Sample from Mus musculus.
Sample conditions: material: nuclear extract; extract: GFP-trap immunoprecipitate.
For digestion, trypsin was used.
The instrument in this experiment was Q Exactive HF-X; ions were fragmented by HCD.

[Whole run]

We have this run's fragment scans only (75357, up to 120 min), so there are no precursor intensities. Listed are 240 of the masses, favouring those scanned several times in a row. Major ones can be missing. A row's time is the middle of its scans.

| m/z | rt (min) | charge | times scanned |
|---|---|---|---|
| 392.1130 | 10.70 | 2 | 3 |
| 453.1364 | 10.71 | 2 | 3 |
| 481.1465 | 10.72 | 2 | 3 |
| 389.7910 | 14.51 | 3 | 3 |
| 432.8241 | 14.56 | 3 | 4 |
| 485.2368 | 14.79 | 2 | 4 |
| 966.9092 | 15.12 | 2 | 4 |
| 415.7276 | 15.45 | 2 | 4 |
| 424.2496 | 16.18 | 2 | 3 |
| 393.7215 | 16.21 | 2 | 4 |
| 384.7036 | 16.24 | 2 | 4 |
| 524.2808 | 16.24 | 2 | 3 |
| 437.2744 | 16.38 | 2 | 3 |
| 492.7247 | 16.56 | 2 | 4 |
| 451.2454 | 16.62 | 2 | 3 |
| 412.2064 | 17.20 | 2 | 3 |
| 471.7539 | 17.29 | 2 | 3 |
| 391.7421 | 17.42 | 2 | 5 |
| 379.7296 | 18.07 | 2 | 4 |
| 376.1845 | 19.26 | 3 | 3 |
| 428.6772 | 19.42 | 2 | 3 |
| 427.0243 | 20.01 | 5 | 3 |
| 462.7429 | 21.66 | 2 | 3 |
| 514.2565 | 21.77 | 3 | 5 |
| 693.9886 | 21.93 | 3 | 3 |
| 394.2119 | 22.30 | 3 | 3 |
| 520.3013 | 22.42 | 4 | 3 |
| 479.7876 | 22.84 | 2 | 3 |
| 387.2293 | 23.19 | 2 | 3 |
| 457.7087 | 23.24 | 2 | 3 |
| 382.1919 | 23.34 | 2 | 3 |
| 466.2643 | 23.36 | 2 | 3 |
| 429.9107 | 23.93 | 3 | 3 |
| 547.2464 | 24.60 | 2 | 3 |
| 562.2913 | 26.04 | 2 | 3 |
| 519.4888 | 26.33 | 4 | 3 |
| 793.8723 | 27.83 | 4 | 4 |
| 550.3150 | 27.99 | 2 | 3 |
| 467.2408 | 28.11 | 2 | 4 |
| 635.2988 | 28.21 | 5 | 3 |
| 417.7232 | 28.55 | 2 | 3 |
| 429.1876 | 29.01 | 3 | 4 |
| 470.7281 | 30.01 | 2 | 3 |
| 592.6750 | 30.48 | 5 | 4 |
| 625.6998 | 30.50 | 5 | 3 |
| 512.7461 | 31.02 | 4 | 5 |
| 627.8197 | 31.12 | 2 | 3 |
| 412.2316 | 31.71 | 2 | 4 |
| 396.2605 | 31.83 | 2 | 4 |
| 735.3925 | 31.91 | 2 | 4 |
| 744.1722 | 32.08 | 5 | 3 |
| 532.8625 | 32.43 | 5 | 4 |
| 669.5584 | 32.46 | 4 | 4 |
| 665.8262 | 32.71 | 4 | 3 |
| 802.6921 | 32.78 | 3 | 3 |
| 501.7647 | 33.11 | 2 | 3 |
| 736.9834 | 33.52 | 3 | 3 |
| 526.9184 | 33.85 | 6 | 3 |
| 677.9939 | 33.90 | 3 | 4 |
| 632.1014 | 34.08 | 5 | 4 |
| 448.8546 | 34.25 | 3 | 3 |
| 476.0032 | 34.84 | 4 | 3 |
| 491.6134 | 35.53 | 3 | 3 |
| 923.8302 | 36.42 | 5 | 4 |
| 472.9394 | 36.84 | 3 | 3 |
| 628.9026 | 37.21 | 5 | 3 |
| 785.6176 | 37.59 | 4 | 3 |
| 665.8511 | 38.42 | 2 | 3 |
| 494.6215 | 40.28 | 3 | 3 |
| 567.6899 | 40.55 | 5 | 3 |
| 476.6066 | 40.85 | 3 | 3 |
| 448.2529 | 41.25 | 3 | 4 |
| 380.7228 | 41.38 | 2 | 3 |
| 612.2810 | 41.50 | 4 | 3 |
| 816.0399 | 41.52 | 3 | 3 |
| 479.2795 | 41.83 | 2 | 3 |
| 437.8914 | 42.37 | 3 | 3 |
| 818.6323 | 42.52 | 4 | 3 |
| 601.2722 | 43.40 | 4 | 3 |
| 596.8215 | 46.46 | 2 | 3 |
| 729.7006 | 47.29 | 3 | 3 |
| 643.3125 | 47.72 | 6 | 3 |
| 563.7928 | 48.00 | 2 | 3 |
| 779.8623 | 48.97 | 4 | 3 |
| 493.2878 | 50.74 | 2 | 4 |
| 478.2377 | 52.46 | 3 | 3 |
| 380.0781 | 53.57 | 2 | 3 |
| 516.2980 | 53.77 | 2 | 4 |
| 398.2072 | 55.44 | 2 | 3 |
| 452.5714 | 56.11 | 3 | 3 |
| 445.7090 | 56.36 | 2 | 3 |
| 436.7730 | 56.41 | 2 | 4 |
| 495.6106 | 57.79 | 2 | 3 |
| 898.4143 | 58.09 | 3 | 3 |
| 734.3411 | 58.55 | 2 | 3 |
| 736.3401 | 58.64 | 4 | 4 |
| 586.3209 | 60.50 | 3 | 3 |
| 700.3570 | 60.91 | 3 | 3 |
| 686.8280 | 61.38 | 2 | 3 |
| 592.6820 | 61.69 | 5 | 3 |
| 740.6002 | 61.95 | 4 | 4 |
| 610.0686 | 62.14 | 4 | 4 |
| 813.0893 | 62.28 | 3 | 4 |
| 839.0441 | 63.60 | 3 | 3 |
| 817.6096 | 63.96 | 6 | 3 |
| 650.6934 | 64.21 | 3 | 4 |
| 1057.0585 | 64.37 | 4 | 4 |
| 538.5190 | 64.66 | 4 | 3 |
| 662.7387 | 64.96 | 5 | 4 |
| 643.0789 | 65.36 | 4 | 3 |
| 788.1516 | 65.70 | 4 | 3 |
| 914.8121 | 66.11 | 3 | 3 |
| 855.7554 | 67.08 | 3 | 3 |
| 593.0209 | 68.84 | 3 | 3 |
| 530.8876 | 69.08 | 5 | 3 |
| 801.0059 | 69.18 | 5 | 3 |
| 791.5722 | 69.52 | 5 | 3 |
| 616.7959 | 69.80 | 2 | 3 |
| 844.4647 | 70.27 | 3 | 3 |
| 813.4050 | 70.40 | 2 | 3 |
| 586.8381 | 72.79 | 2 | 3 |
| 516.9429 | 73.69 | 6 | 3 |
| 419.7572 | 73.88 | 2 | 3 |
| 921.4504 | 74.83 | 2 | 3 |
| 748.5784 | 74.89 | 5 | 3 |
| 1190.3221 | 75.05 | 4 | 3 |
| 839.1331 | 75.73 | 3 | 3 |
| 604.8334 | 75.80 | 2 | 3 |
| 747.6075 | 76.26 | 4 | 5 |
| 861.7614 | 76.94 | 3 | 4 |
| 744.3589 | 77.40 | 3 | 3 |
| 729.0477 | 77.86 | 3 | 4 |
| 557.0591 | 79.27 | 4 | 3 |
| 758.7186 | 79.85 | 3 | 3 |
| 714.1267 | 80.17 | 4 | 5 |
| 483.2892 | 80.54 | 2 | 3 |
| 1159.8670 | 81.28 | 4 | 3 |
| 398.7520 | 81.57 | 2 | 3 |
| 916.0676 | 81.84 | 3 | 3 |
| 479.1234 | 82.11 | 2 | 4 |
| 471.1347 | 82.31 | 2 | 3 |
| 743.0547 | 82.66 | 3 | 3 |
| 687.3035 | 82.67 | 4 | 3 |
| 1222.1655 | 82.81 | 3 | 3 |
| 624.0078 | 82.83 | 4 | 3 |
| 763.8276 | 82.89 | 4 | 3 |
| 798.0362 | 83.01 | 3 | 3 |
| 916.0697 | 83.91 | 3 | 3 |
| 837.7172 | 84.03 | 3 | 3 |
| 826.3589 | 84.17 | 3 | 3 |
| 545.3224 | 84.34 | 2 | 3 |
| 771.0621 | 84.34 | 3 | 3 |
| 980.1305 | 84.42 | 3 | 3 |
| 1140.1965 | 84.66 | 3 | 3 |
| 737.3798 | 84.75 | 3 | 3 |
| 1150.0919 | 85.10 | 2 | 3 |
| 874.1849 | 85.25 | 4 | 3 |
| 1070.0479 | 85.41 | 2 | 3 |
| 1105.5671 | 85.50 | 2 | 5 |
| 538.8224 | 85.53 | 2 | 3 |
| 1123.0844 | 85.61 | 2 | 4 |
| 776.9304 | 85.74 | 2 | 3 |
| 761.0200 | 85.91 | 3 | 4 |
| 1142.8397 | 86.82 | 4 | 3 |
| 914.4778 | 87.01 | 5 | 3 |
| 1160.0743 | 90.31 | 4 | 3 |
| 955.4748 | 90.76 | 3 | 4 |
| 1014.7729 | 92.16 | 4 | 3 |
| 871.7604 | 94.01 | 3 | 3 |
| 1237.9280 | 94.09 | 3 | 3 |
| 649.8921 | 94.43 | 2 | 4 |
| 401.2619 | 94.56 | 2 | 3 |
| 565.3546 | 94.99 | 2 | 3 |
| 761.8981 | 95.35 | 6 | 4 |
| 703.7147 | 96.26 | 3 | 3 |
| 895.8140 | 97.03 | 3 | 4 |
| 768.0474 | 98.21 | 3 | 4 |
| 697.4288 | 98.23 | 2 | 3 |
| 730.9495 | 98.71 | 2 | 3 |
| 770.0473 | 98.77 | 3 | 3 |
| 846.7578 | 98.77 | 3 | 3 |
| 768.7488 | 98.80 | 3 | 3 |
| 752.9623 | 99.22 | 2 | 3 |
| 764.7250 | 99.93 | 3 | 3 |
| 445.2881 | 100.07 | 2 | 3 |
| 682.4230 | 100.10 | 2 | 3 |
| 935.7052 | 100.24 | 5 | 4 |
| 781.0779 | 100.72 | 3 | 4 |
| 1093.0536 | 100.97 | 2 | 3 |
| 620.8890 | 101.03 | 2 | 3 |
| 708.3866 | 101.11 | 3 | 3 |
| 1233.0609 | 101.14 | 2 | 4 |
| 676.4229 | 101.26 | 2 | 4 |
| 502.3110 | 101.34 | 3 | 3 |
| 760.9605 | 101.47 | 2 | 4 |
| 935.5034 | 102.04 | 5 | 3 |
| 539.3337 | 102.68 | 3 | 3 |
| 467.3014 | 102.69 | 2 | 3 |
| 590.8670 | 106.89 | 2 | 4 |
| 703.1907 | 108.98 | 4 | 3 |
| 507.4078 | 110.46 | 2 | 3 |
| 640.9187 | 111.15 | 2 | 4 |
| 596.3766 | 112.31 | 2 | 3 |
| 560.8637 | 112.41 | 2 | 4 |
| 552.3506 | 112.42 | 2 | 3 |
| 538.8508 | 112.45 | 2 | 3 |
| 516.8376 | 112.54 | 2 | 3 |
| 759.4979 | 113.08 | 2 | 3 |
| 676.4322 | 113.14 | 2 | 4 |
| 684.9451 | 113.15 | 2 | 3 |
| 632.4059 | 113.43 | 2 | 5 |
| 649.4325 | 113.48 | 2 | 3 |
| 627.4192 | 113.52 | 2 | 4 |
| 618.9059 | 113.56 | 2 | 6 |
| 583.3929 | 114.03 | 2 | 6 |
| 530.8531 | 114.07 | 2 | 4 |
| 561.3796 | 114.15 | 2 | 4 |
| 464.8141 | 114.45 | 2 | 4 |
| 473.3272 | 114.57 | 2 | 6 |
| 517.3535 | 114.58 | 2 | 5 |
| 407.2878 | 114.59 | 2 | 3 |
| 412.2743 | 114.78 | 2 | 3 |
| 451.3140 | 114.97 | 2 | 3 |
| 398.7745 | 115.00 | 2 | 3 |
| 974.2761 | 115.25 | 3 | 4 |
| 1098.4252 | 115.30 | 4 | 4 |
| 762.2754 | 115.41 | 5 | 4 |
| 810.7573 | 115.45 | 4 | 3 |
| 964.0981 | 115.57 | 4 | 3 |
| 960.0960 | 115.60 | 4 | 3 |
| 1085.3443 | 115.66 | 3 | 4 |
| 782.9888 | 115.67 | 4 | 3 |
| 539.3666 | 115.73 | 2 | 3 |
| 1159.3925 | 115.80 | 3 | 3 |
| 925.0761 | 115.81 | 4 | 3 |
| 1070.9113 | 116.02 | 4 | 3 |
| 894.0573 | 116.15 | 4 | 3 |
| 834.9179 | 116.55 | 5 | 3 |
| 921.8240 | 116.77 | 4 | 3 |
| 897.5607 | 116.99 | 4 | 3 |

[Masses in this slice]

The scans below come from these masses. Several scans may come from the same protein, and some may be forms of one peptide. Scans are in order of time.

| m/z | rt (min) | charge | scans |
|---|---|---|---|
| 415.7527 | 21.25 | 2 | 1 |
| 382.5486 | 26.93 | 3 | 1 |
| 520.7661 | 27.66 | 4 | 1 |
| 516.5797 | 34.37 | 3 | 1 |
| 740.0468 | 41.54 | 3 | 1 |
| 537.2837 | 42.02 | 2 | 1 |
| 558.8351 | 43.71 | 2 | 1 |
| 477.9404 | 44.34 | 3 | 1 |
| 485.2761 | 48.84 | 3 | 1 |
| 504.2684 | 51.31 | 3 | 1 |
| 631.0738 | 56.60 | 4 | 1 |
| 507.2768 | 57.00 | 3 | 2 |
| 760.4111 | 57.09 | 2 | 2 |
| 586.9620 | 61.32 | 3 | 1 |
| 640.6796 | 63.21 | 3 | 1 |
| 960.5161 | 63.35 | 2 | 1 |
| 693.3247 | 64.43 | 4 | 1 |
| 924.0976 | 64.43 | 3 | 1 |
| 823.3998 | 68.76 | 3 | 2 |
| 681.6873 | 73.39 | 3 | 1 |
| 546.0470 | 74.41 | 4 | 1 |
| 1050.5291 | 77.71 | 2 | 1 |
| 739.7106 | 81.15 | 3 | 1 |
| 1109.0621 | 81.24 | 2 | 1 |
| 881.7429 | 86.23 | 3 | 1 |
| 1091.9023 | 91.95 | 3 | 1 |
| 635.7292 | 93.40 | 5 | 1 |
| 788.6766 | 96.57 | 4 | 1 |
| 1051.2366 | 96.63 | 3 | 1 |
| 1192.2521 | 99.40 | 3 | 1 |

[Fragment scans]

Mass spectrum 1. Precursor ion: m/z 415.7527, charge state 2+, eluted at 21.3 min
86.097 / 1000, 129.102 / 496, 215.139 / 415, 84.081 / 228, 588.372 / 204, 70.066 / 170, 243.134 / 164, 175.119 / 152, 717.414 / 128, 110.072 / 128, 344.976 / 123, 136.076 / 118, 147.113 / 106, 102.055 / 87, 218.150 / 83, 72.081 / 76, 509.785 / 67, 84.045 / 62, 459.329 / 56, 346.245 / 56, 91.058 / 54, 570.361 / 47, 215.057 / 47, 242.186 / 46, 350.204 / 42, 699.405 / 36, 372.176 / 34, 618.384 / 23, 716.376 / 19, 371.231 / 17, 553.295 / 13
Interpreted peaks: 147.113 [y1 +K], 218.150 [y2 +A], 346.245 [y3 +K], 459.329 [y4 +L], 588.372 [y5 +E], 717.414 [y6 +E], 243.134 [b2 +LE], 372.176 [b3 +E], 129.102 [y1-18], 570.361 [y5-18], 699.405 [y6-18], 350.204 [y6-18(2+)], 215.139 [a2], 242.186 [LK internal], 371.231 [ELK internal], 84.045 [E-18 immonium], 84.081 [K-17 immonium], 86.097 [L/I immonium], 102.055 [E immonium]
Leading candidate: LEELKAK
Posterior probability: 0.99

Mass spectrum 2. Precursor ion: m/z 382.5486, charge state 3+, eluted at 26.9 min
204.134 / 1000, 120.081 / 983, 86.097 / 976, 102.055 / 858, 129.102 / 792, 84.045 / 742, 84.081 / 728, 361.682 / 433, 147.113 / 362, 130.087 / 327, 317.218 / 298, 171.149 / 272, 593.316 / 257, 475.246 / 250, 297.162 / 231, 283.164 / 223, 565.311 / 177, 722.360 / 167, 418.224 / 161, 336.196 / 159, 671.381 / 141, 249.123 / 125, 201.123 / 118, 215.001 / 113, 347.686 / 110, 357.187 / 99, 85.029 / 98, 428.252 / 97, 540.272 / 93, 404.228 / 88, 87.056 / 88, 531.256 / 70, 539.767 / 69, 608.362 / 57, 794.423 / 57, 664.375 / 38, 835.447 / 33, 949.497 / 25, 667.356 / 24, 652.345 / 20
Interpreted peaks: 147.113 [y1 +K], 418.224 [y4 +PSS], 475.246 [y5 +G], 671.381 [b5], 336.196 [b5(2+)], 129.102 [y1-18], 130.087 [y1-17], 404.228 [b7-18(2+)], 84.081 [K-17 immonium], 86.097 [L/I immonium]
Leading candidate: KWIKDGPSSK
Posterior probability: 0.90

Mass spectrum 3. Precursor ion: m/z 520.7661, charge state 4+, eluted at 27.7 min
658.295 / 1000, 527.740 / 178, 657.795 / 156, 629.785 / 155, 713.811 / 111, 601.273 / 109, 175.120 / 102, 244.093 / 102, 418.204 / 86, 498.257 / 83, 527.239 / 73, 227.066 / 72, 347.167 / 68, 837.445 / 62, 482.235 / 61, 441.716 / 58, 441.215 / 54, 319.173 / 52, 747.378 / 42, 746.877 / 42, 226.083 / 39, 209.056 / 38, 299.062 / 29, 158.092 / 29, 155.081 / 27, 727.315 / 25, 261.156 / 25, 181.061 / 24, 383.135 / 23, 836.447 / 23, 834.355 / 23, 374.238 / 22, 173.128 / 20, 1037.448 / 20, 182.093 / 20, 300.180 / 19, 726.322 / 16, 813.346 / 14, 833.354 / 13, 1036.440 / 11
Interpreted peaks: 175.120 [y1 +R], 319.173 [y3 +SG], 527.740 [b8(2+)], 601.273 [b9(2+) +F], 158.092 [y1-17], 1037.448 [b8-17]
Leading candidate: KIEFEEYDFFIIVSSGR as its M+1 isotope
Posterior probability: 0.30

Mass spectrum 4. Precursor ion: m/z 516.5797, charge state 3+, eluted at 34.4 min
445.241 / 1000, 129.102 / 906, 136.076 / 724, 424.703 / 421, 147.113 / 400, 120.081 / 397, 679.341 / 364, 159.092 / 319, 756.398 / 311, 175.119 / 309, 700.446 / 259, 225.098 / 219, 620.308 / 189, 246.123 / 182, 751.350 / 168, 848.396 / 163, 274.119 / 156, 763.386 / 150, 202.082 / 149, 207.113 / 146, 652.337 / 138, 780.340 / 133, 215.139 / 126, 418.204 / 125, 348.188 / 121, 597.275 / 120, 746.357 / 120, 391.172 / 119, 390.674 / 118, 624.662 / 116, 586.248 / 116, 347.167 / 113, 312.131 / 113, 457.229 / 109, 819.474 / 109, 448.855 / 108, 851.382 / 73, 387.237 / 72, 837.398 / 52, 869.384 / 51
Interpreted peaks: 147.113 [y1 +K], 348.188 [y4 +GGS], 445.241 [y5 +P], 679.341 [y7 +YA], 225.098 [b2 +SH], 312.131 [b3 +S], 597.275 [b5 +WV], 869.384 [b8 +NSA], 129.102 [y1-18], 780.340 [b7-18], 390.674 [b7-18(2+)], 851.382 [b8-18], 202.082 [NS internal], 246.123 [SW-28 internal], 274.119 [SW internal], 136.076 [Y immonium], 159.092 [W immonium], 391.172 [b7-18(2+)+i]
Leading candidate: SHSWVNSAYAPGGSK
Posterior probability: 0.99

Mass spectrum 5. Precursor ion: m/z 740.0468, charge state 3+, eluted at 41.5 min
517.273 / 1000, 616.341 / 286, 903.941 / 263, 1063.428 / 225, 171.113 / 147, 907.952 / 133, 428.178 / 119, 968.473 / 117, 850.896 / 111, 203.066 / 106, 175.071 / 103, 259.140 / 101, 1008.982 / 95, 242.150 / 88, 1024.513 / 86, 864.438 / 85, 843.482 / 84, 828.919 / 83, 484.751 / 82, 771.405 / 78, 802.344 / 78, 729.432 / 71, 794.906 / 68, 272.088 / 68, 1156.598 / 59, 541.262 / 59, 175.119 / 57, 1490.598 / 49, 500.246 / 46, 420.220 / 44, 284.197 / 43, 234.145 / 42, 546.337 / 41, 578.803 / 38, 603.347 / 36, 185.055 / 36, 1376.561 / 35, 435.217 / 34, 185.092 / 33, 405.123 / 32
Interpreted peaks: 234.145 [y2 +SK], 603.347 [y5 +QQL], 794.906 [y15(2+)], 903.941 [y17(2+) +SM], 1024.513 [y19(2+) +LQ], 171.113 [b2 +AV], 284.197 [b3 +L]
Leading candidate: AVLQSMSGRENATNGVQQLSK
Posterior probability: 0.90
Apparently also in the isolation window: DSSDSADGRATPSENLVPSSAR, charge 3, m/z 740.34; its peaks: 175.119 [y1], 203.066 [b2], 405.123 [b4], 420.220 [y4], 517.273 [y5], 616.341 [y6], 1063.428 [b11], 1156.598 [y11], 1376.561 [b14], 1490.598 [b15]

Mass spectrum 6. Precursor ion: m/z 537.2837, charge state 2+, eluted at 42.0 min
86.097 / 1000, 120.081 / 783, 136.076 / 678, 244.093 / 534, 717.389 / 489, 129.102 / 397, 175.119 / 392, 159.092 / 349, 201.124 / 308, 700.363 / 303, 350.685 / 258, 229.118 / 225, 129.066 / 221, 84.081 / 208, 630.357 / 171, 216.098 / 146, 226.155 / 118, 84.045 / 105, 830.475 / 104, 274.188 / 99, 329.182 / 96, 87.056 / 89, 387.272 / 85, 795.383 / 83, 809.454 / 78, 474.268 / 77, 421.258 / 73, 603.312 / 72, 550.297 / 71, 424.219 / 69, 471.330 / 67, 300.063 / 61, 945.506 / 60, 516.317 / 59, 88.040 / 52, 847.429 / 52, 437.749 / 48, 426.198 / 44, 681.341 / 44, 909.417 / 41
Interpreted peaks: 175.119 [y1 +R], 274.188 [y2 +V], 387.272 [y3 +L], 516.317 [y4 +E], 630.357 [y5 +N], 717.389 [y6 +S], 830.475 [y7 +L], 945.506 [y8 +D], 129.066 [b2 +AG], 244.093 [b3 +D], 700.363 [y6-17], 350.685 [y6-17(2+)], 426.198 [b5-18], 216.098 [a3], 201.124 [LS internal], 229.118 [DL internal], 84.045 [E-18 immonium], 86.097 [L/I immonium], 87.056 [N immonium], 88.040 [D immonium]
Leading candidate: AGDLSNELVR
Posterior probability: 0.99

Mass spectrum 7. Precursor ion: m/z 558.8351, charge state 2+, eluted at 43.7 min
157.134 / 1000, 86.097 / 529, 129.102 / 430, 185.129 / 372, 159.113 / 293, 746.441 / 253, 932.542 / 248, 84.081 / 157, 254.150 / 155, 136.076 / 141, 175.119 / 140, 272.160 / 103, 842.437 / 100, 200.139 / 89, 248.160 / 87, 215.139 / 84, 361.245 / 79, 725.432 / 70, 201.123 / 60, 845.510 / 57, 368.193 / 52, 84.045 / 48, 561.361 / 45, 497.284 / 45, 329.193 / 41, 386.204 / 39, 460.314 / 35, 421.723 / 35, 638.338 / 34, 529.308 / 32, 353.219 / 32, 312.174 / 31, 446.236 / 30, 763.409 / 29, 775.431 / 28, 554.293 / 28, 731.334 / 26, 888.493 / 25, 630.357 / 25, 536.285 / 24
Interpreted peaks: 248.160 [y2 +TK], 361.245 [y3 +I], 460.314 [y4 +V], 561.361 [y5 +T], 746.441 [y7 +GQ], 845.510 [y8 +V], 932.542 [y9 +S], 185.129 [b2 +AI], 272.160 [b3 +S], 129.102 [y1-18], 254.150 [b3-18], 353.219 [b4-18], 157.134 [a2], 201.123 [IS internal], 215.139 [IT internal], 386.204 [VGQT internal], 84.045 [Q-17 immonium], 84.081 [K-17 immonium], 86.097 [L/I immonium]
Leading candidate: AISVGQTVITK
Posterior probability: 0.99

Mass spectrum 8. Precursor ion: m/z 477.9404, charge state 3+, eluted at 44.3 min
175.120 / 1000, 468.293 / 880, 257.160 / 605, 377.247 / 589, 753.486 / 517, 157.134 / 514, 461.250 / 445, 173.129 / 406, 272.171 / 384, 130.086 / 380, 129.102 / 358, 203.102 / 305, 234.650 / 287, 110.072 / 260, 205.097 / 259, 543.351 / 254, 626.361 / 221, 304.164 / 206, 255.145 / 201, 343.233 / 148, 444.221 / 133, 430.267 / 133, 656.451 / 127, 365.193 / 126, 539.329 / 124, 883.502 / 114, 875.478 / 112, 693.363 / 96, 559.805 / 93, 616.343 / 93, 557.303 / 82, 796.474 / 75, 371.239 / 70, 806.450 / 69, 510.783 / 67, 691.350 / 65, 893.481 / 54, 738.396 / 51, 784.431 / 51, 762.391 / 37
Interpreted peaks: 175.120 [y1 +R], 272.171 [y2 +P], 371.239 [y3 +V], 468.293 [y4 +P], 234.650 [y4(2+)], 539.329 [y5 +A], 626.361 [y6 +S], 796.474 [y8 +GL], 883.502 [y9 +S], 510.783 [y10(2+) +H], 693.363 [b7], 806.450 [b8 +L], 893.481 [b9 +S], 255.145 [y2-17], 875.478 [b9-18], 157.134 [a2], 365.193 [LNH internal], 110.072 [H immonium]
Leading candidate: ALLNHSGLSAPVPR
Posterior probability: 0.99

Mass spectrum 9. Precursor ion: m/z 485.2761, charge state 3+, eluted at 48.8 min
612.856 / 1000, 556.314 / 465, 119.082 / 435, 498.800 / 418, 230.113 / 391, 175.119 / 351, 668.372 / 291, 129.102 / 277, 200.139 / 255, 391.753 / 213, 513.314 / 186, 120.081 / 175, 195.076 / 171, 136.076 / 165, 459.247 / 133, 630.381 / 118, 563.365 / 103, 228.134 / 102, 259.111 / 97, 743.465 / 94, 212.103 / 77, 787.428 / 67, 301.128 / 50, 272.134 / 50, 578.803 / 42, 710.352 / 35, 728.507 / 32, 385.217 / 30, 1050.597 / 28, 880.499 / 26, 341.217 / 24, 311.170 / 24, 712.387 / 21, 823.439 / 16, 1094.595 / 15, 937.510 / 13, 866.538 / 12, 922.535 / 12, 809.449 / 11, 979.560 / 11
Interpreted peaks: 175.119 [y1 +R], 513.314 [y4 +PLQ], 391.753 [y6(2+) +RI], 498.800 [y8(2+) +VD], 556.314 [y9(2+) +D], 612.856 [y10(2+) +I], 230.113 [b2 +TQ], 880.499 [y7-17], 979.560 [y8-17], 1094.595 [y9-17], 668.372 [y11-17(2+)], 212.103 [b2-18], 272.134 [DR internal], 385.217 [DRI internal]
Leading candidate: TQIDVDRIPLQR
Posterior probability: 0.99

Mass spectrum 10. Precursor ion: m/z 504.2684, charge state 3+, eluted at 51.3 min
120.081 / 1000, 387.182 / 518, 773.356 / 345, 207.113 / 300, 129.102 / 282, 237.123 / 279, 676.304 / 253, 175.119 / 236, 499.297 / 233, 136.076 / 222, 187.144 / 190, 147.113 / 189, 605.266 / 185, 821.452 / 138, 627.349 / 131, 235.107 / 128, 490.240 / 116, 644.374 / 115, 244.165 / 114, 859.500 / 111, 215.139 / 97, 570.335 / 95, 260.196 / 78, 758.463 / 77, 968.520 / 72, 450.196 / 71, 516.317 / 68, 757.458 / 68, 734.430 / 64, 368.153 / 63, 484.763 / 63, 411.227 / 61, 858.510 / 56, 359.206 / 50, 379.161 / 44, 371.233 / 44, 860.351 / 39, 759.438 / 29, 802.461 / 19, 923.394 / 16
Interpreted peaks: 147.113 [y1 +K], 244.165 [y2 +P], 821.452 [y7], 411.227 [y7(2+)], 968.520 [y8 +F], 484.763 [y8(2+)], 129.102 [y1-18], 120.081 [F immonium]
Leading candidate: NTDVLFSSFQKPK
Posterior probability: 0.90
Apparently also in the isolation window: TYNASITLQQQLK, charge 3, m/z 503.28; its peaks: 260.196 [y2], 379.161 [b3], 450.196 [b4], 516.317 [y4], 644.374 [y5], 757.458 [y6]

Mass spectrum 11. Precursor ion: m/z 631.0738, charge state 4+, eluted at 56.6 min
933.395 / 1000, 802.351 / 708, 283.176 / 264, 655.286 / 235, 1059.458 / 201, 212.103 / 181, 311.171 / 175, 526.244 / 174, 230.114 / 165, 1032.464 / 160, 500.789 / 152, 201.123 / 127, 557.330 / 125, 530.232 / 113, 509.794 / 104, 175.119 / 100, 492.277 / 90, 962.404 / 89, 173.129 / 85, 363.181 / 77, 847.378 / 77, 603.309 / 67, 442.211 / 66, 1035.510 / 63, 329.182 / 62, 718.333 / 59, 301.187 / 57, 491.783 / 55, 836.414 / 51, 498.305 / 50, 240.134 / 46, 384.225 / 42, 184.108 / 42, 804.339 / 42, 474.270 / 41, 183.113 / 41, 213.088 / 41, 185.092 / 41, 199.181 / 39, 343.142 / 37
Interpreted peaks: 175.119 [y1 +R], 474.270 [y4 +AVE], 603.309 [y5 +E], 718.333 [y6 +D], 847.378 [y7 +E], 962.404 [y8 +D], 1059.458 [y9 +P], 530.232 [y9(2+)], 509.794 [b9(2+)], 500.789 [b9-18(2+)], 557.330 [b10-18(2+)]
Leading candidate: QHRAPTLLTLYPAPDEDEAVER
Posterior probability: 0.90
Apparently also in the isolation window: AGTVMFEYGMR, charge 2, m/z 631.29; its peaks: 230.114 [b3], 329.182 [b4], 363.181 [y3], 526.244 [y4], 655.286 [y5], 802.351 [y6], 933.395 [y7], 1032.464 [y8]

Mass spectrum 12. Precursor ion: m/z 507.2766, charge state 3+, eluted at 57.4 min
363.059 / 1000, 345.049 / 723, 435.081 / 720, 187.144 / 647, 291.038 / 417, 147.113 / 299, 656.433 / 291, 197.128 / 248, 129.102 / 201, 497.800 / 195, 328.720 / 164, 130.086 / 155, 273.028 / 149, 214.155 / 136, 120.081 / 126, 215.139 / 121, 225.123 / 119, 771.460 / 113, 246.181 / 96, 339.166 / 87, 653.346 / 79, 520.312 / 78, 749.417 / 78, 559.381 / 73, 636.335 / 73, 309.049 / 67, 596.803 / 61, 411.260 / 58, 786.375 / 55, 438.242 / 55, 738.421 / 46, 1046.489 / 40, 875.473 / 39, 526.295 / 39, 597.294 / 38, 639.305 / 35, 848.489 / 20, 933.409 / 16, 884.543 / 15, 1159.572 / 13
Interpreted peaks: 147.113 [y1 +K], 520.312 [y4 +PYI], 738.421 [y6 +AF], 875.473 [y7 +H], 438.242 [y7(2+)], 596.803 [y10(2+) +STE], 653.346 [y11(2+) +L], 215.139 [b2 +TL], 129.102 [y1-18], 130.086 [y1-17], 197.128 [b2-18], 187.144 [a2], 120.081 [F immonium]
Leading candidate: TLLSTEHAFPYIK
Posterior probability: 0.99

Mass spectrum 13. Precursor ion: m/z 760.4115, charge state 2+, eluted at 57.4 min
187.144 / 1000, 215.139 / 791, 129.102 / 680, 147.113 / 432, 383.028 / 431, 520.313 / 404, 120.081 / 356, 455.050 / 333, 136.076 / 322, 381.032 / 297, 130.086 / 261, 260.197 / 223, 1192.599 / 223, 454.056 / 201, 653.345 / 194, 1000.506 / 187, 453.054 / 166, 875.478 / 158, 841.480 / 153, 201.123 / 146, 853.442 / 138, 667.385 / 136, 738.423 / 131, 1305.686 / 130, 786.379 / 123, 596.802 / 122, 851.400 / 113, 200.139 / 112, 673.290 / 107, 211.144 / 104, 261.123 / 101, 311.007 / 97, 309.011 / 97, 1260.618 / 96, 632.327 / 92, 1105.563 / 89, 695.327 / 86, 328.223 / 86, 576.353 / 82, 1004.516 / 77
The same neutral mass as scan 12, in a different charge state and at about the same time. The peaks in common include scan 12's b2, y1, y4, y6, y7, y10(2+) and y11(2+).
Interpreted peaks: 147.113 [y1 +K], 260.197 [y2 +I], 520.313 [y4 +PY], 667.385 [y5 +F], 738.423 [y6 +A], 875.478 [y7 +H], 1004.516 [y8 +E], 1105.563 [y9 +T], 1192.599 [y10 +S], 596.802 [y10(2+)], 1305.686 [y11 +L], 653.345 [y11(2+)], 215.139 [b2 +TL], 328.223 [b3 +L], 853.442 [b8], 1000.506 [b9 +F], 1260.618 [b11 +PY], 129.102 [y1-18], 130.086 [y1-17], 187.144 [a2], 201.123 [LS internal], 261.123 [PY internal], 120.081 [F immonium], 136.076 [Y immonium]
Leading candidate: TLLSTEHAFPYIK
Posterior probability: 0.99

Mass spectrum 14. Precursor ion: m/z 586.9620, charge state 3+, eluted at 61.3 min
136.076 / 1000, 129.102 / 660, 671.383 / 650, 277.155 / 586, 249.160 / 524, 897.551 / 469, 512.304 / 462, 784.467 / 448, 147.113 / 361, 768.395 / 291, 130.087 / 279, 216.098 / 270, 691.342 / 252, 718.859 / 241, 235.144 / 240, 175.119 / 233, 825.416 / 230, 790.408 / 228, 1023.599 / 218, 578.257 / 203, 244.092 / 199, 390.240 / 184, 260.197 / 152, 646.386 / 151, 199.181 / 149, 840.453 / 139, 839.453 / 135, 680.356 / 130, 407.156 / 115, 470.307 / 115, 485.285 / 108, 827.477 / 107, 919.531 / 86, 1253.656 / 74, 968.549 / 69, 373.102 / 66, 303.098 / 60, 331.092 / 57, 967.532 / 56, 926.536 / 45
Interpreted peaks: 147.113 [y1 +K], 260.197 [y2 +L], 827.477 [y6], 1023.599 [y8 +PV], 512.304 [y8(2+)], 1253.656 [y10 +DD], 244.092 [b2 +NE], 407.156 [b3 +Y], 129.102 [y1-18], 130.087 [y1-17], 390.240 [y3-17], 216.098 [a2], 136.076 [Y immonium]
Leading candidate: NEYVDDPVYRTFLK
Posterior probability: 0.99
Apparently also in the isolation window: LYLINSPVVR, charge 2, m/z 587.35; its peaks: 175.119 [y1], 277.155 [b2], 470.307 [y4], 671.383 [y6], 784.467 [y7], 897.551 [y8]

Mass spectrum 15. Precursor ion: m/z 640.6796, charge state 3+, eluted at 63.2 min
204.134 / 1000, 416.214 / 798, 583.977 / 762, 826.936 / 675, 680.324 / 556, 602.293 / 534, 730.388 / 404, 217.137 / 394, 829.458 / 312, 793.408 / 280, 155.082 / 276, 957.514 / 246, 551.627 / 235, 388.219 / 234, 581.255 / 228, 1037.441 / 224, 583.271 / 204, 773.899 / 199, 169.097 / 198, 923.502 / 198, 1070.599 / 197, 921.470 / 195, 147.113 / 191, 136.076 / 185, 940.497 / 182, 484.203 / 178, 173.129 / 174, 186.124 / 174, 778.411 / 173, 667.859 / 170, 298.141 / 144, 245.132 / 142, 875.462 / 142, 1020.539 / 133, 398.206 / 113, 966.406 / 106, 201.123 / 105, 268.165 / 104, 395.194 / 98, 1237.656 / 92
Interpreted peaks: 147.113 [y1 +K], 204.134 [y2 +G], 416.214 [y4 +PD], 602.293 [y5 +W], 730.388 [y6 +K], 829.458 [y7 +V], 957.514 [y8 +Q], 1070.599 [y9 +I], 778.411 [y14(2+)], 826.936 [y15(2+) +P], 551.627 [y15(3+)], 875.462 [y16(2+) +P], 583.977 [y16(3+)], 268.165 [b3 +LGP], 186.124 [y2-18], 398.206 [y4-18], 940.497 [y8-17], 155.082 [GP internal], 169.097 [PA internal], 298.141 [PAE internal], 395.194 [PPAE internal], 484.203 [PAEGE internal], 581.255 [PPAEGE internal], 583.271 [PAEGEV internal]
Leading candidate: LGPPAEGEVIQVKWPDGK
Posterior probability: 0.99

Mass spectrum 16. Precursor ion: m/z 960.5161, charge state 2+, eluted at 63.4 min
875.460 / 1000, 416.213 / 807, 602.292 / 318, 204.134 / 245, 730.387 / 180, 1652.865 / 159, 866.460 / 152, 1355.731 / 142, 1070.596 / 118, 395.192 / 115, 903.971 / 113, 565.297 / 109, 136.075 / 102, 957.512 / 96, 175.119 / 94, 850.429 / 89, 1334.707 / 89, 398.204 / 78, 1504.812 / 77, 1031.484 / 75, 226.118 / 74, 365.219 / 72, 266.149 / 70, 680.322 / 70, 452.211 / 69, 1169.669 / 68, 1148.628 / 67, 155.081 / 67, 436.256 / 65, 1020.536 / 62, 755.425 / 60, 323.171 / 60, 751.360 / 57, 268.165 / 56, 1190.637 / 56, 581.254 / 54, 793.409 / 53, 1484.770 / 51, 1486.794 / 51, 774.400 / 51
Same neutral mass as scan 15, in a different charge state and at about the same time. The peaks in common include that scan's b3, y2, y4, y5, y6, y8, y9 and y16(2+).
Interpreted peaks: 204.134 [y2 +GK], 416.213 [y4 +PD], 602.292 [y5 +W], 730.387 [y6 +K], 957.512 [y8 +QV], 1070.596 [y9 +I], 1169.669 [y10 +V], 1355.731 [y12 +GE], 1484.770 [y13 +E], 1652.865 [y15 +PA], 875.460 [y16(2+) +P], 903.971 [y17(2+) +G], 268.165 [b3 +LGP], 365.219 [b4 +P], 436.256 [b5 +A], 565.297 [b6 +E], 751.360 [b8 +GE], 850.429 [b9 +V], 1190.637 [b12 +IQV], 1504.812 [b14 +KW], 398.204 [y4-18], 866.460 [y16-18(2+)], 1486.794 [b14-18], 155.081 [GP internal], 266.149 [PPA internal], 323.171 [GPPA internal], 395.192 [PPAE internal], 452.211 [PPAEG internal], 581.254 [PPAEGE internal]
Leading candidate: LGPPAEGEVIQVKWPDGK
Posterior probability: 0.99

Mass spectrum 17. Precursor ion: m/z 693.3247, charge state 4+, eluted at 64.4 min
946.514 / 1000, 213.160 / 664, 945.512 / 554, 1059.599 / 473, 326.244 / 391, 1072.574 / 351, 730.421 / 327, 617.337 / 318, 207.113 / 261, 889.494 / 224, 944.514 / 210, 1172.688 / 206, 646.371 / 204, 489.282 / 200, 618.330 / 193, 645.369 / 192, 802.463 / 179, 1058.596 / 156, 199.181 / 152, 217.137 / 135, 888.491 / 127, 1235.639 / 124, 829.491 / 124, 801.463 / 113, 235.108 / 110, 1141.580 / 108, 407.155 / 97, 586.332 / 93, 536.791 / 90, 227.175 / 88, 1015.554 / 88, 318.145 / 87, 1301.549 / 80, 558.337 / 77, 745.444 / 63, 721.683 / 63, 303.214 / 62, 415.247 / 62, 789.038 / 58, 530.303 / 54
Interpreted peaks: 303.214 [y2 +RK], 489.282 [y4 +GE], 617.337 [y5 +Q], 730.421 [y6 +I], 829.491 [y7 +V], 415.247 [y7(2+)], 944.514 [y8 +D], 1015.554 [y9 +A], 1072.574 [y10 +G], 536.791 [y10(2+)], 1235.639 [y11 +Y], 235.108 [b2 +FS], 318.145 [b3-18], 207.113 [a2], 407.155 [YGAD internal]
Leading candidate: FSTASDMRFEDTFYGADVIQGERK
Posterior probability: 0.90
Apparently also in the isolation window: VIIIGSGVSGLAAAR, charge 2, m/z 692.42; its peaks: 213.160 [b2], 326.244 [b3], 558.337 [y6], 645.369 [y7], 801.463 [y9], 888.491 [y10], 945.512 [y11], 1058.596 [y12]

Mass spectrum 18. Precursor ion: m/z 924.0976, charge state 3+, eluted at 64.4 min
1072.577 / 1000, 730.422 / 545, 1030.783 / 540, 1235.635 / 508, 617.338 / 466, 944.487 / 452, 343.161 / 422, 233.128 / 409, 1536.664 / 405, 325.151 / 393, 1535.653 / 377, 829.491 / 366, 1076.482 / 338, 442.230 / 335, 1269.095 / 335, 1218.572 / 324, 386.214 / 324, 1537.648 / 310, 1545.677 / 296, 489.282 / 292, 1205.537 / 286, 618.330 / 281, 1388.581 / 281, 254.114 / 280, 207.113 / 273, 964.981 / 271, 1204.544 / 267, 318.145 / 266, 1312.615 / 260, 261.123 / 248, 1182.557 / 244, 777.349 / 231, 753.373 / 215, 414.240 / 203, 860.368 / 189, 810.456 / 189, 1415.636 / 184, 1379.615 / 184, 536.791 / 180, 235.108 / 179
The same neutral mass as scan 17, in a different charge state and at about the same time. Recurring here: that scan's b2, y4, y5, y6, y7, y10, y10(2+) and y11.
Interpreted peaks: 489.282 [y4], 617.338 [y5 +Q], 730.422 [y6 +I], 829.491 [y7 +V], 1072.577 [y10 +GAD], 536.791 [y10(2+)], 1235.635 [y11 +Y], 618.330 [y11(2+)], 1182.557 [y20(2+)], 235.108 [b2 +FS], 1388.581 [b12], 1535.653 [b13 +F], 1312.615 [b23(2+)], 414.240 [y3-18], 318.145 [b3-18], 207.113 [a2], 343.161 [GADV internal], 1536.664 [b13+i]
Leading candidate: FSTASDMRFEDTFYGADVIQGERK
Posterior probability: 0.90

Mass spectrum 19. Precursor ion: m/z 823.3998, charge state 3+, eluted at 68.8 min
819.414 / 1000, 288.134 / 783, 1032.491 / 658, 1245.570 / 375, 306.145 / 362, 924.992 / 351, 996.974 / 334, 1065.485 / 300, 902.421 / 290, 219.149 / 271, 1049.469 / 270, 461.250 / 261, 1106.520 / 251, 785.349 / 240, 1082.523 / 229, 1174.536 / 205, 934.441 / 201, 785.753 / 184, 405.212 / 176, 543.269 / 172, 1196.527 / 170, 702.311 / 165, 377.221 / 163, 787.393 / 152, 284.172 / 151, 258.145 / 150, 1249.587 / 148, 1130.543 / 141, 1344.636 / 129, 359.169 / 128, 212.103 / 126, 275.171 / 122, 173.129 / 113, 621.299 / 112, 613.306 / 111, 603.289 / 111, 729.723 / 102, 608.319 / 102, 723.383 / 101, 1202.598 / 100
Interpreted peaks: 275.171 [y2 +QK], 461.250 [y3 +W], 608.319 [y4 +F], 819.414 [y6 +PN], 934.441 [y7 +D], 1049.469 [y8 +D], 1249.587 [y10 +SL], 996.974 [y17(2+)], 1032.491 [y18(2+) +A], 306.145 [b3 +ASF], 405.212 [b4 +V], 1106.520 [b11], 258.145 [y2-17], 288.134 [b3-18], 377.221 [a4], 212.103 [PN internal], 359.169 [PNF internal]
Leading candidate: ASFVASGNRTDISLDDPNFWQK
Posterior probability: 0.99
Apparently also in the isolation window: DPAHTVPELIELLQKGDGNAHSK, charge 3, m/z 823.76; its peaks: 613.306 [y6], 621.299 [b6], 785.349 [y8], 1202.598 [b11]

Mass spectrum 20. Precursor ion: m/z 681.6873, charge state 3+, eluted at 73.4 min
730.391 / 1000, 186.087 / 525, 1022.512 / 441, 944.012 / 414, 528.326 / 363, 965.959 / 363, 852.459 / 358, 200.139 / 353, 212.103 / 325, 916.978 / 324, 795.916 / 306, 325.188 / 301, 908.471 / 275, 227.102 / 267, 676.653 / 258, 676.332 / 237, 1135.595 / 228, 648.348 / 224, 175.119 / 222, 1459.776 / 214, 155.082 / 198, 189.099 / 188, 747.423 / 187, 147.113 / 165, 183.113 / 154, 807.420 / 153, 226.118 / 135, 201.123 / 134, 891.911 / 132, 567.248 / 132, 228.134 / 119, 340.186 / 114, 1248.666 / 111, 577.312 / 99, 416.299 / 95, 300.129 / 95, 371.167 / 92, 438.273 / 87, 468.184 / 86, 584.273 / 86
Interpreted peaks: 147.113 [y1 +K], 416.299 [y3 +LR], 807.420 [y6 +MME], 1022.512 [y8 +NT], 1459.776 [y12], 730.391 [y12(2+)], 300.129 [b4], 371.167 [b5 +A], 584.273 [b7 +NV], 1135.595 [b12], 200.139 [y3-17(2+)], 468.184 [b6-17], 567.248 [b7-17], 325.188 [PNL internal], 438.273 [PNLL internal]
Leading candidate: GGGQANVPNLLNTMMELRK
Posterior probability: 0.99

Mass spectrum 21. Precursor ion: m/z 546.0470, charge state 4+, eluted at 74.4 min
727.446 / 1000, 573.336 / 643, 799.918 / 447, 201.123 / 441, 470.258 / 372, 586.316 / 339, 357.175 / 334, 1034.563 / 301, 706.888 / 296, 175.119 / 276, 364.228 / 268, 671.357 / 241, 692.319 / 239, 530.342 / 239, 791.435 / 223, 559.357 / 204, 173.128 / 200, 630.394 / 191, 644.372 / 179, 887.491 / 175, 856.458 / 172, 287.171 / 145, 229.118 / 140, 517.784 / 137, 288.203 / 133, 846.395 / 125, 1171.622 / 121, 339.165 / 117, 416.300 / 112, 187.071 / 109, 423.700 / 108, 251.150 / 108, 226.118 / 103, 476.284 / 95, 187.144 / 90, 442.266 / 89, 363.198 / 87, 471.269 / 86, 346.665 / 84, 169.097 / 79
Interpreted peaks: 175.119 [y1 +R], 288.203 [y2 +L], 416.300 [y3 +K], 530.342 [y4 +N], 887.491 [y7 +DEL], 1034.563 [y8 +F], 517.784 [y8(2+)], 1171.622 [y9 +H], 586.316 [y9(2+)], 671.357 [y11(2+) +GL], 706.888 [y12(2+) +A], 799.918 [y14(2+) +GE], 856.458 [y15(2+) +L], 357.175 [b3 +[Acetyl]-AKD], 470.258 [b4 +I], 339.165 [b3-18], 442.266 [a4], 187.071 [GE internal], 201.123 [DI-28 internal], 229.118 [DI internal], 251.150 [LH internal]
Leading candidate: [Acetyl]-AKDILGEAGLHFDELNKLR
Posterior probability: 0.99

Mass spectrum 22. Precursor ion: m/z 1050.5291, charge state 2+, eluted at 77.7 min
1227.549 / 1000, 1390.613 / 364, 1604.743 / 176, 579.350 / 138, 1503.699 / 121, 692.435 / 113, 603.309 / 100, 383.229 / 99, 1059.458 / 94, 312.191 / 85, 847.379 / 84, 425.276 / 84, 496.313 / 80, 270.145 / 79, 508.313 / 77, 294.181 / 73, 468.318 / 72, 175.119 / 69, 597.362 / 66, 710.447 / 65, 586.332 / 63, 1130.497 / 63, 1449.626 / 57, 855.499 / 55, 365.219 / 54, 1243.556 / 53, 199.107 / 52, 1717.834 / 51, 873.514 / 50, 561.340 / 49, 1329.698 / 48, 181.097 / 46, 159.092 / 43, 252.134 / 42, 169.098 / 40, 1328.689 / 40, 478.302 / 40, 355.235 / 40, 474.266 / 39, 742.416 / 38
Relative to scan 11, the neutral mass is about 421.22 Da lighter. Recurring here: scan 11's y1, y4, y5, y7 and y9.
Interpreted peaks: 175.119 [y1 +R], 474.266 [y4 +AVE], 603.309 [y5 +E], 847.379 [y7 +ED], 1059.458 [y9 +PD], 1130.497 [y10 +A], 1227.549 [y11 +P], 1390.613 [y12 +Y], 1503.699 [y13 +L], 1604.743 [y14 +T], 1717.834 [y15 +L], 169.098 [b2 +AP], 270.145 [b3 +T], 383.229 [b4 +L], 496.313 [b5 +L], 597.362 [b6 +T], 710.447 [b7 +L], 873.514 [b8 +Y], 252.134 [b3-18], 365.219 [b4-18], 478.302 [b5-18], 579.350 [b6-18], 692.435 [b7-18], 855.499 [b8-18], 355.235 [a4], 468.318 [a5], 181.097 [PT-18 internal], 199.107 [PT internal], 294.181 [PTL-18 internal], 312.191 [PTL internal], 425.276 [PTLL internal]
Leading candidate: APTLLTLYPAPDEDEAVER
Posterior probability: 0.99

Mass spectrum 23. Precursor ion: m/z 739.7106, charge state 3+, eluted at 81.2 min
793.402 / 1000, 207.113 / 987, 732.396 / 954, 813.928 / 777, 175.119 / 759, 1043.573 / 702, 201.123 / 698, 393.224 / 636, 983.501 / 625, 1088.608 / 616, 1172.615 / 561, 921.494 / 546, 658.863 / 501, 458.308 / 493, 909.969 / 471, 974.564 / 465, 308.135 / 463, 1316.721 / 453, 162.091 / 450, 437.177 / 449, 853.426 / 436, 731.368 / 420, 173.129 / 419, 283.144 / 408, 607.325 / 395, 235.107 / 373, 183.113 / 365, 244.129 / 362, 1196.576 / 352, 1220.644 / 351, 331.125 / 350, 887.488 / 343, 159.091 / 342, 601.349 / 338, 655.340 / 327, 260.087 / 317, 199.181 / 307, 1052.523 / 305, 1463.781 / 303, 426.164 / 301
Interpreted peaks: 175.119 [y1 +R], 458.308 [y4 +GLL], 974.564 [y9], 1088.608 [y10 +N], 601.349 [y11(2+) +L], 1316.721 [y12 +D], 658.863 [y12(2+)], 1463.781 [y13 +F], 732.396 [y13(2+)], 813.928 [y14(2+) +Y], 1052.523 [y18(2+)], 201.123 [b2 +IS], 183.113 [b2-18], 173.129 [a2], 331.125 [SEN internal], 426.164 [YFD internal]
Leading candidate: ISENFYFDLNSDSVKGLLR
Posterior probability: 0.99
Apparently also in the isolation window: FSGDLDDQTCREDLHFLFSNHGEIKWVDFAR, charge 5, m/z 740.35; its peaks: 235.107 [b2], 393.224 [y3], 793.402 [y6], 921.494 [y7], 1220.644 [y10]

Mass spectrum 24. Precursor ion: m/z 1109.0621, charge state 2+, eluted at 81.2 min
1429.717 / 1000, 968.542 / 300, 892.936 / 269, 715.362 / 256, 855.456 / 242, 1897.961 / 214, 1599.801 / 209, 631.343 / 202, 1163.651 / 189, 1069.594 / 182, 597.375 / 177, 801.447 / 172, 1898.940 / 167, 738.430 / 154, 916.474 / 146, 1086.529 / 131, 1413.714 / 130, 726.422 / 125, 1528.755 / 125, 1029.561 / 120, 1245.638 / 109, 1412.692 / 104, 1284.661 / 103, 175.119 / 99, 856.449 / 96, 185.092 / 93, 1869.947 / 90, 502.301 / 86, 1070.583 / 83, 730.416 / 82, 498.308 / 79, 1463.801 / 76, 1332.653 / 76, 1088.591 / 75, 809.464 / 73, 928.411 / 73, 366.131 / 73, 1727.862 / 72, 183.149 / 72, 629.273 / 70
The same neutral mass as scan 23, in a different charge state and at about the same time. The peaks in common include scan 23's y1, y10 and y13.
Interpreted peaks: 175.119 [y1 +R], 1088.591 [y10], 1463.801 [y13 +FDL], 1070.583 [y10-18], 1869.947 [y16-18]
Leading candidate: ISENFYFDLNSDSVKGLLR
Posterior probability: 0.60
Apparently also in the isolation window: REVLVEEITSQEDAQGLPSSELDAVENQLK, charge 3, m/z 1109.56; its peaks: 502.301 [y4], 597.375 [b5], 631.343 [y5], 801.447 [y7], 855.456 [b7], 916.474 [y8], 968.542 [b8], 1029.561 [y9], 1069.594 [b9], 1245.638 [y11], 1413.714 [b12], 1429.717 [y13], 1528.755 [b13], 1897.961 [b17]

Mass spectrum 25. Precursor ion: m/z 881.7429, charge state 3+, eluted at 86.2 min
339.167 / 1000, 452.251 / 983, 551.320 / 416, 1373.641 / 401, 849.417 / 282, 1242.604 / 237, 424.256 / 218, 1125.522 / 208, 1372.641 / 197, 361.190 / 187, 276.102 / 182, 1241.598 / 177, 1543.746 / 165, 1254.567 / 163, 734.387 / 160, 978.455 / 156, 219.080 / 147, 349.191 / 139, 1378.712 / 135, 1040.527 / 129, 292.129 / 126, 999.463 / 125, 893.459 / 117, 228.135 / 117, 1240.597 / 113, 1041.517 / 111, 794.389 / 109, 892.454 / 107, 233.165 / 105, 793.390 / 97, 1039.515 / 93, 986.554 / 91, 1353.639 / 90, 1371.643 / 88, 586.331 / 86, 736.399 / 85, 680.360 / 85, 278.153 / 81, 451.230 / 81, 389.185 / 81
Interpreted peaks: 278.153 [y2 +MK], 349.191 [y3 +A], 734.387 [y7], 849.417 [y8 +D], 978.455 [y9 +E], 1125.522 [y10 +F], 1254.567 [y11 +E], 1353.639 [y12 +V], 999.463 [b9], 1371.643 [b12-18]
Leading candidate: YLGSNVAYMYQVEFEDGSQIAMK
Posterior probability: 0.90

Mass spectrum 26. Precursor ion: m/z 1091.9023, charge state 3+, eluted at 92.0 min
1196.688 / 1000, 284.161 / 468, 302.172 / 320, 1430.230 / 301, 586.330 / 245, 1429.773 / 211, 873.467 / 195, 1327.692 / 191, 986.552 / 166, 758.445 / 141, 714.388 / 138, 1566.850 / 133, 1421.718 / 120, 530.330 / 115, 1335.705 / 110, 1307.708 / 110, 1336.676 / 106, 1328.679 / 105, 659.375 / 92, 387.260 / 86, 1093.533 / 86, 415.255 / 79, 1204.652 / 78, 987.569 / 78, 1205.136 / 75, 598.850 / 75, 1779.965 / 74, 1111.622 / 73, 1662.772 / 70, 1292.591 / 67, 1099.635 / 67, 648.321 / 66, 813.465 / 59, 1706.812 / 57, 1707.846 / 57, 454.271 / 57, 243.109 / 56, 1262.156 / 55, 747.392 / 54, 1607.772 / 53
Interpreted peaks: 530.330 [y5], 659.375 [y6 +E], 758.445 [y7 +V], 873.467 [y8 +D], 986.552 [y9 +L], 1099.635 [y10 +L], 1196.688 [y11 +P], 598.850 [y11(2+)], 1566.850 [y14 +NQQ], 1779.965 [y16 +NV], 1204.652 [y22(2+)], 1262.156 [y23(2+) +D], 1335.705 [y24(2+) +F], 302.172 [b3 +TSL], 415.255 [b4 +I], 1607.772 [b15], 1307.708 [y12-17], 284.161 [b3-18], 454.271 [b5-18], 387.260 [a4], 243.109 [NQ internal]
Leading candidate: TSLIGMFDSDANKLNVNQQPLLDVEGNLVK as its M+1 isotope
Posterior probability: 0.99

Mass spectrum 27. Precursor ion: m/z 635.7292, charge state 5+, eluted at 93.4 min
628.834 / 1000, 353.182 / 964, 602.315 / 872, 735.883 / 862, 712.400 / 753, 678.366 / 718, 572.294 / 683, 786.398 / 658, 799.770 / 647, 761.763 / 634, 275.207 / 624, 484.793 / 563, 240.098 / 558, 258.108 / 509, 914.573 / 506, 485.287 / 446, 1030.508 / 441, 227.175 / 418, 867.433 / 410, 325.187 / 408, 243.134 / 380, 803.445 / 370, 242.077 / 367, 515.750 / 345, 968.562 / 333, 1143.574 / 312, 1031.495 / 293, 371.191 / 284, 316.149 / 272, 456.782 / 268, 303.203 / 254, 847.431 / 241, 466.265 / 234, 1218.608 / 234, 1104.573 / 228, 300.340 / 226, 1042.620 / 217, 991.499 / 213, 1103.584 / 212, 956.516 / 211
Interpreted peaks: 275.207 [y2 +KK], 602.315 [y5 +PDD], 867.433 [y7 +HQ], 1030.508 [y8 +Y], 515.750 [y8(2+)], 1143.574 [y9 +L], 572.294 [y9(2+)], 628.834 [y10(2+) +I], 678.366 [y11(2+) +V], 735.883 [y12(2+) +D], 786.398 [y13(2+) +T], 258.108 [b2 +EQ], 371.191 [b3 +I], 1104.573 [b9], 240.098 [b2-18], 353.182 [b3-18], 466.265 [b4-18], 227.175 [IL internal], 243.134 [LE internal], 316.149 [TDV internal]
Leading candidate: EQILEEFSKVTEGLTDVILYHQPDDKK
Posterior probability: 0.90

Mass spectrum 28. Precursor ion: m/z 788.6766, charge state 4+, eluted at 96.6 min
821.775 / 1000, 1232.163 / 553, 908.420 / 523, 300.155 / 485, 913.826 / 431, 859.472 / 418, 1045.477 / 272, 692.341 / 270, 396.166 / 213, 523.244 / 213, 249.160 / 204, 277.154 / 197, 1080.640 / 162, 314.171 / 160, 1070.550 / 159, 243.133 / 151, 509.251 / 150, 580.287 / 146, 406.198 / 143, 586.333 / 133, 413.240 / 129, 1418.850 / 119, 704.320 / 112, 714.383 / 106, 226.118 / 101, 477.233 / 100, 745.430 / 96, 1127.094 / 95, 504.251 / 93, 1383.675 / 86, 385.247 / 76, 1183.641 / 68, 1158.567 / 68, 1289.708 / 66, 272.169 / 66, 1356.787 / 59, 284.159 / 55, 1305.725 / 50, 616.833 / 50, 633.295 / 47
Interpreted peaks: 504.251 [y5], 633.295 [y6 +E], 908.420 [y9 +GFA], 1045.477 [y10 +H], 523.244 [y10(2+)], 1158.567 [y11 +L], 1383.675 [y13 +PQ], 692.341 [y13(2+)], 1070.550 [y20(2+)], 1127.094 [y21(2+) +L], 1183.641 [y22(2+) +L], 1232.163 [y23(2+) +P], 821.775 [y23(3+)], 859.472 [y24(3+) +L], 913.826 [y25(3+) +Y], 300.155 [b3 +VAE], 413.240 [b4 +L], 385.247 [a4], 226.118 [PQ internal], 243.133 [EL internal], 249.160 [LY-28 internal], 277.154 [LY internal], 314.171 [AEL internal], 406.198 [ELY internal], 477.233 [AELY internal]
Leading candidate: VAELYLPLLSLARDTLPQLHGFAEGSGQR
Posterior probability: 0.99

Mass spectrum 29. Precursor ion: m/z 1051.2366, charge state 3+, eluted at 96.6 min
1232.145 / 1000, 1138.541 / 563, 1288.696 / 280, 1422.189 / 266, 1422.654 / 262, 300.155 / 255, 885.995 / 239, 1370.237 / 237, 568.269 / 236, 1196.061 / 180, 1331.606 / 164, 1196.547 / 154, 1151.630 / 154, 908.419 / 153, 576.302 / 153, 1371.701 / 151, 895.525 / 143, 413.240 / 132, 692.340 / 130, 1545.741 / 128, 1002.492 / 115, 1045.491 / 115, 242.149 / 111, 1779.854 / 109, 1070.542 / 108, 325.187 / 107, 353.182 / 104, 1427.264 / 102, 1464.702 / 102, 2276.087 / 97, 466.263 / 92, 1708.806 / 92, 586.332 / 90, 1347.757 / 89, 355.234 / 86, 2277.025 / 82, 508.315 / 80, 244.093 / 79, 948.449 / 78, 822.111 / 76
Same neutral mass as scan 28, in a different charge state and at about the same time. Recurring here: scan 28's b3, b4, y9, y10, y13(2+), y20(2+) and y23(2+).
Interpreted peaks: 908.419 [y9], 1045.491 [y10 +H], 692.340 [y13(2+) +PQL], 1070.542 [y20(2+)], 1232.145 [y23(2+) +PLL], 1288.696 [y24(2+) +L], 1370.237 [y25(2+) +Y], 300.155 [b3 +VAE], 413.240 [b4 +L], 576.302 [b5 +Y]
Leading candidate: VAELYLPLLSLARDTLPQLHGFAEGSGQR
Posterior probability: 0.90

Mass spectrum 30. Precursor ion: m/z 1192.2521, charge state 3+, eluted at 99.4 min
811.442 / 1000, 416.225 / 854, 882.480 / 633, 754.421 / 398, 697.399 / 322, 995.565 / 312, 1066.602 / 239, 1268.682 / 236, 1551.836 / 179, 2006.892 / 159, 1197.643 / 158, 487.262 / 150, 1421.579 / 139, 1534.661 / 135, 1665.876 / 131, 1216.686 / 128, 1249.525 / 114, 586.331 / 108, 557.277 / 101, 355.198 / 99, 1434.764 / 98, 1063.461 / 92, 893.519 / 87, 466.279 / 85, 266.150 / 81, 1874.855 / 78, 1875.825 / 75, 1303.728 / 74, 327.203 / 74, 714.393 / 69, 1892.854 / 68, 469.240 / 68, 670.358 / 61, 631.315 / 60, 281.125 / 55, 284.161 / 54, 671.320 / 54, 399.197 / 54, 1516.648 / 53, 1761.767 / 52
Interpreted peaks: 416.225 [y4], 487.262 [y5 +A], 697.399 [y7 +PL], 754.421 [y8 +G], 811.442 [y9 +G], 882.480 [y10 +A], 995.565 [y11 +I], 1066.602 [y12 +A], 1197.643 [y13 +M], 1268.682 [y14 +A], 631.315 [b6], 1063.461 [b10], 1249.525 [b12 +GE], 1421.579 [b14 +GD], 1534.661 [b15 +I], 1892.854 [b19], 2006.892 [b20 +N], 399.197 [y4-17], 1516.648 [b15-18]
Leading candidate: LASMLDSDTEGEGDIGSTINP[Oxidation]SVAMAIAGGPLAPGSR as its M+1 isotope
Posterior probability: 0.85

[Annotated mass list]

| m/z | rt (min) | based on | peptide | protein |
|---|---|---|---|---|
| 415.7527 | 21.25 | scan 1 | LEELKAK | Tma7 (or a close relative) |
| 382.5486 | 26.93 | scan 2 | KWIKDGPSSK | Tns3 |
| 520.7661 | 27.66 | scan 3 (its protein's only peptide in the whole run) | KIEFEEYDFFIIVSSGR as its M+1 isotope (only a guess) | Predicted gene 5431 (Q5NCB3), if the peptide is right (rests on one peptide) |
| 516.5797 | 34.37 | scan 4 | SHSWVNSAYAPGGSK | Dock6 |
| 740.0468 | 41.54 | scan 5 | AVLQSMSGRENATNGVQQLSK | Chd7 |
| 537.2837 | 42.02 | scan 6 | AGDLSNELVR | Tns3 |
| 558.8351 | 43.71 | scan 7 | AISVGQTVITK | Kdm4c |
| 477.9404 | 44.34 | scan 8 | ALLNHSGLSAPVPR | Chd7 |
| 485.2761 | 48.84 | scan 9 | TQIDVDRIPLQR | Kdm4c |
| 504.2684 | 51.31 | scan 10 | NTDVLFSSFQKPK | Chd7 |
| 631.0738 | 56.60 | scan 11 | QHRAPTLLTLYPAPDEDEAVER | Dock6 |
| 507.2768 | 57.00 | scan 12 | TLLSTEHAFPYIK | Dock6 |
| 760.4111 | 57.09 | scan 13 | TLLSTEHAFPYIK | Dock6 |
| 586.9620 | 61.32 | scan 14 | NEYVDDPVYRTFLK | Kdm4c |
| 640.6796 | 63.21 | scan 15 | LGPPAEGEVIQVKWPDGK | Kdm4c |
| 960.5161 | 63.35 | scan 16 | LGPPAEGEVIQVKWPDGK | Kdm4c |
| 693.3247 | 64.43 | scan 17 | FSTASDMRFEDTFYGADVIQGERK | Kdm4c |
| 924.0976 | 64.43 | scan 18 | FSTASDMRFEDTFYGADVIQGERK | Kdm4c |
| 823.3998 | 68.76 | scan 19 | ASFVASGNRTDISLDDPNFWQK | Chd7 (or a close relative) |
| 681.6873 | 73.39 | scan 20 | GGGQANVPNLLNTMMELRK | Chd7 |
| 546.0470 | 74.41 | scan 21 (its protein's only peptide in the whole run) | [Acetyl]-AKDILGEAGLHFDELNKLR | Ift20 (rests on one peptide) |
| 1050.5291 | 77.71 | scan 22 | APTLLTLYPAPDEDEAVER | Dock6 |
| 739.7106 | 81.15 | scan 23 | ISENFYFDLNSDSVKGLLR | Dock6 |
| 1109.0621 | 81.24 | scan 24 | ISENFYFDLNSDSVKGLLR (uncertain) | Dock6, if the peptide is right |
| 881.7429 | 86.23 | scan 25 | YLGSNVAYMYQVEFEDGSQIAMK | Kdm4c |
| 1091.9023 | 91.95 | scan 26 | TSLIGMFDSDANKLNVNQQPLLDVEGNLVK as its M+1 isotope | Pms2 |
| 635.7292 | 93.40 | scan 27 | EQILEEFSKVTEGLTDVILYHQPDDKK | Syncrip |
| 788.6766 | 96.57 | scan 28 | VAELYLPLLSLARDTLPQLHGFAEGSGQR | Dock6 |
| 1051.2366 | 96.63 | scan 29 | VAELYLPLLSLARDTLPQLHGFAEGSGQR | Dock6 |
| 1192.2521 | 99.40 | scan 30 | LASMLDSDTEGEGDIGSTINP[Oxidation]SVAMAIAGGPLAPGSR as its M+1 isotope | Dock6 |

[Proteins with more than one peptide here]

- Scans 2 and 6: 2 peptides of Tensin-3 (Tns3, Q5SSZ5). These scans cover residues 1221-1230 and 1384-1393 of its 1440 residues.
- Scans 4, 11, 12, 13, 22, 23, 28, 29 and 30: 7 peptides of Dedicator of cytokinesis protein 6 (Dock6, Q8VDR9). These scans cover residues 225-246, 292-310, 909-923, 1194-1222, 1225-1261 and 1907-1919 of its 2080 residues. Scan 24 may belong here too.
- Scans 5, 8, 10, 19 and 20: 5 peptides of Chromodomain-helicase-DNA-binding protein 7 (Chd7, A2AJK6). These scans cover residues 1222-1240, 1427-1447, 1502-1523, 1668-1681 and 2601-2613 of its 2986 residues. 1 of the peptides could also come from a close relative.
- Scans 7, 9, 14, 15, 16, 17, 18 and 25: 6 peptides of Lysine-specific demethylase 4C (Kdm4c, Q8VCD7). These scans cover residues 792-803, 876-886, 932-949, 955-977, 996-1019 and 1030-1043 of its 1054 residues.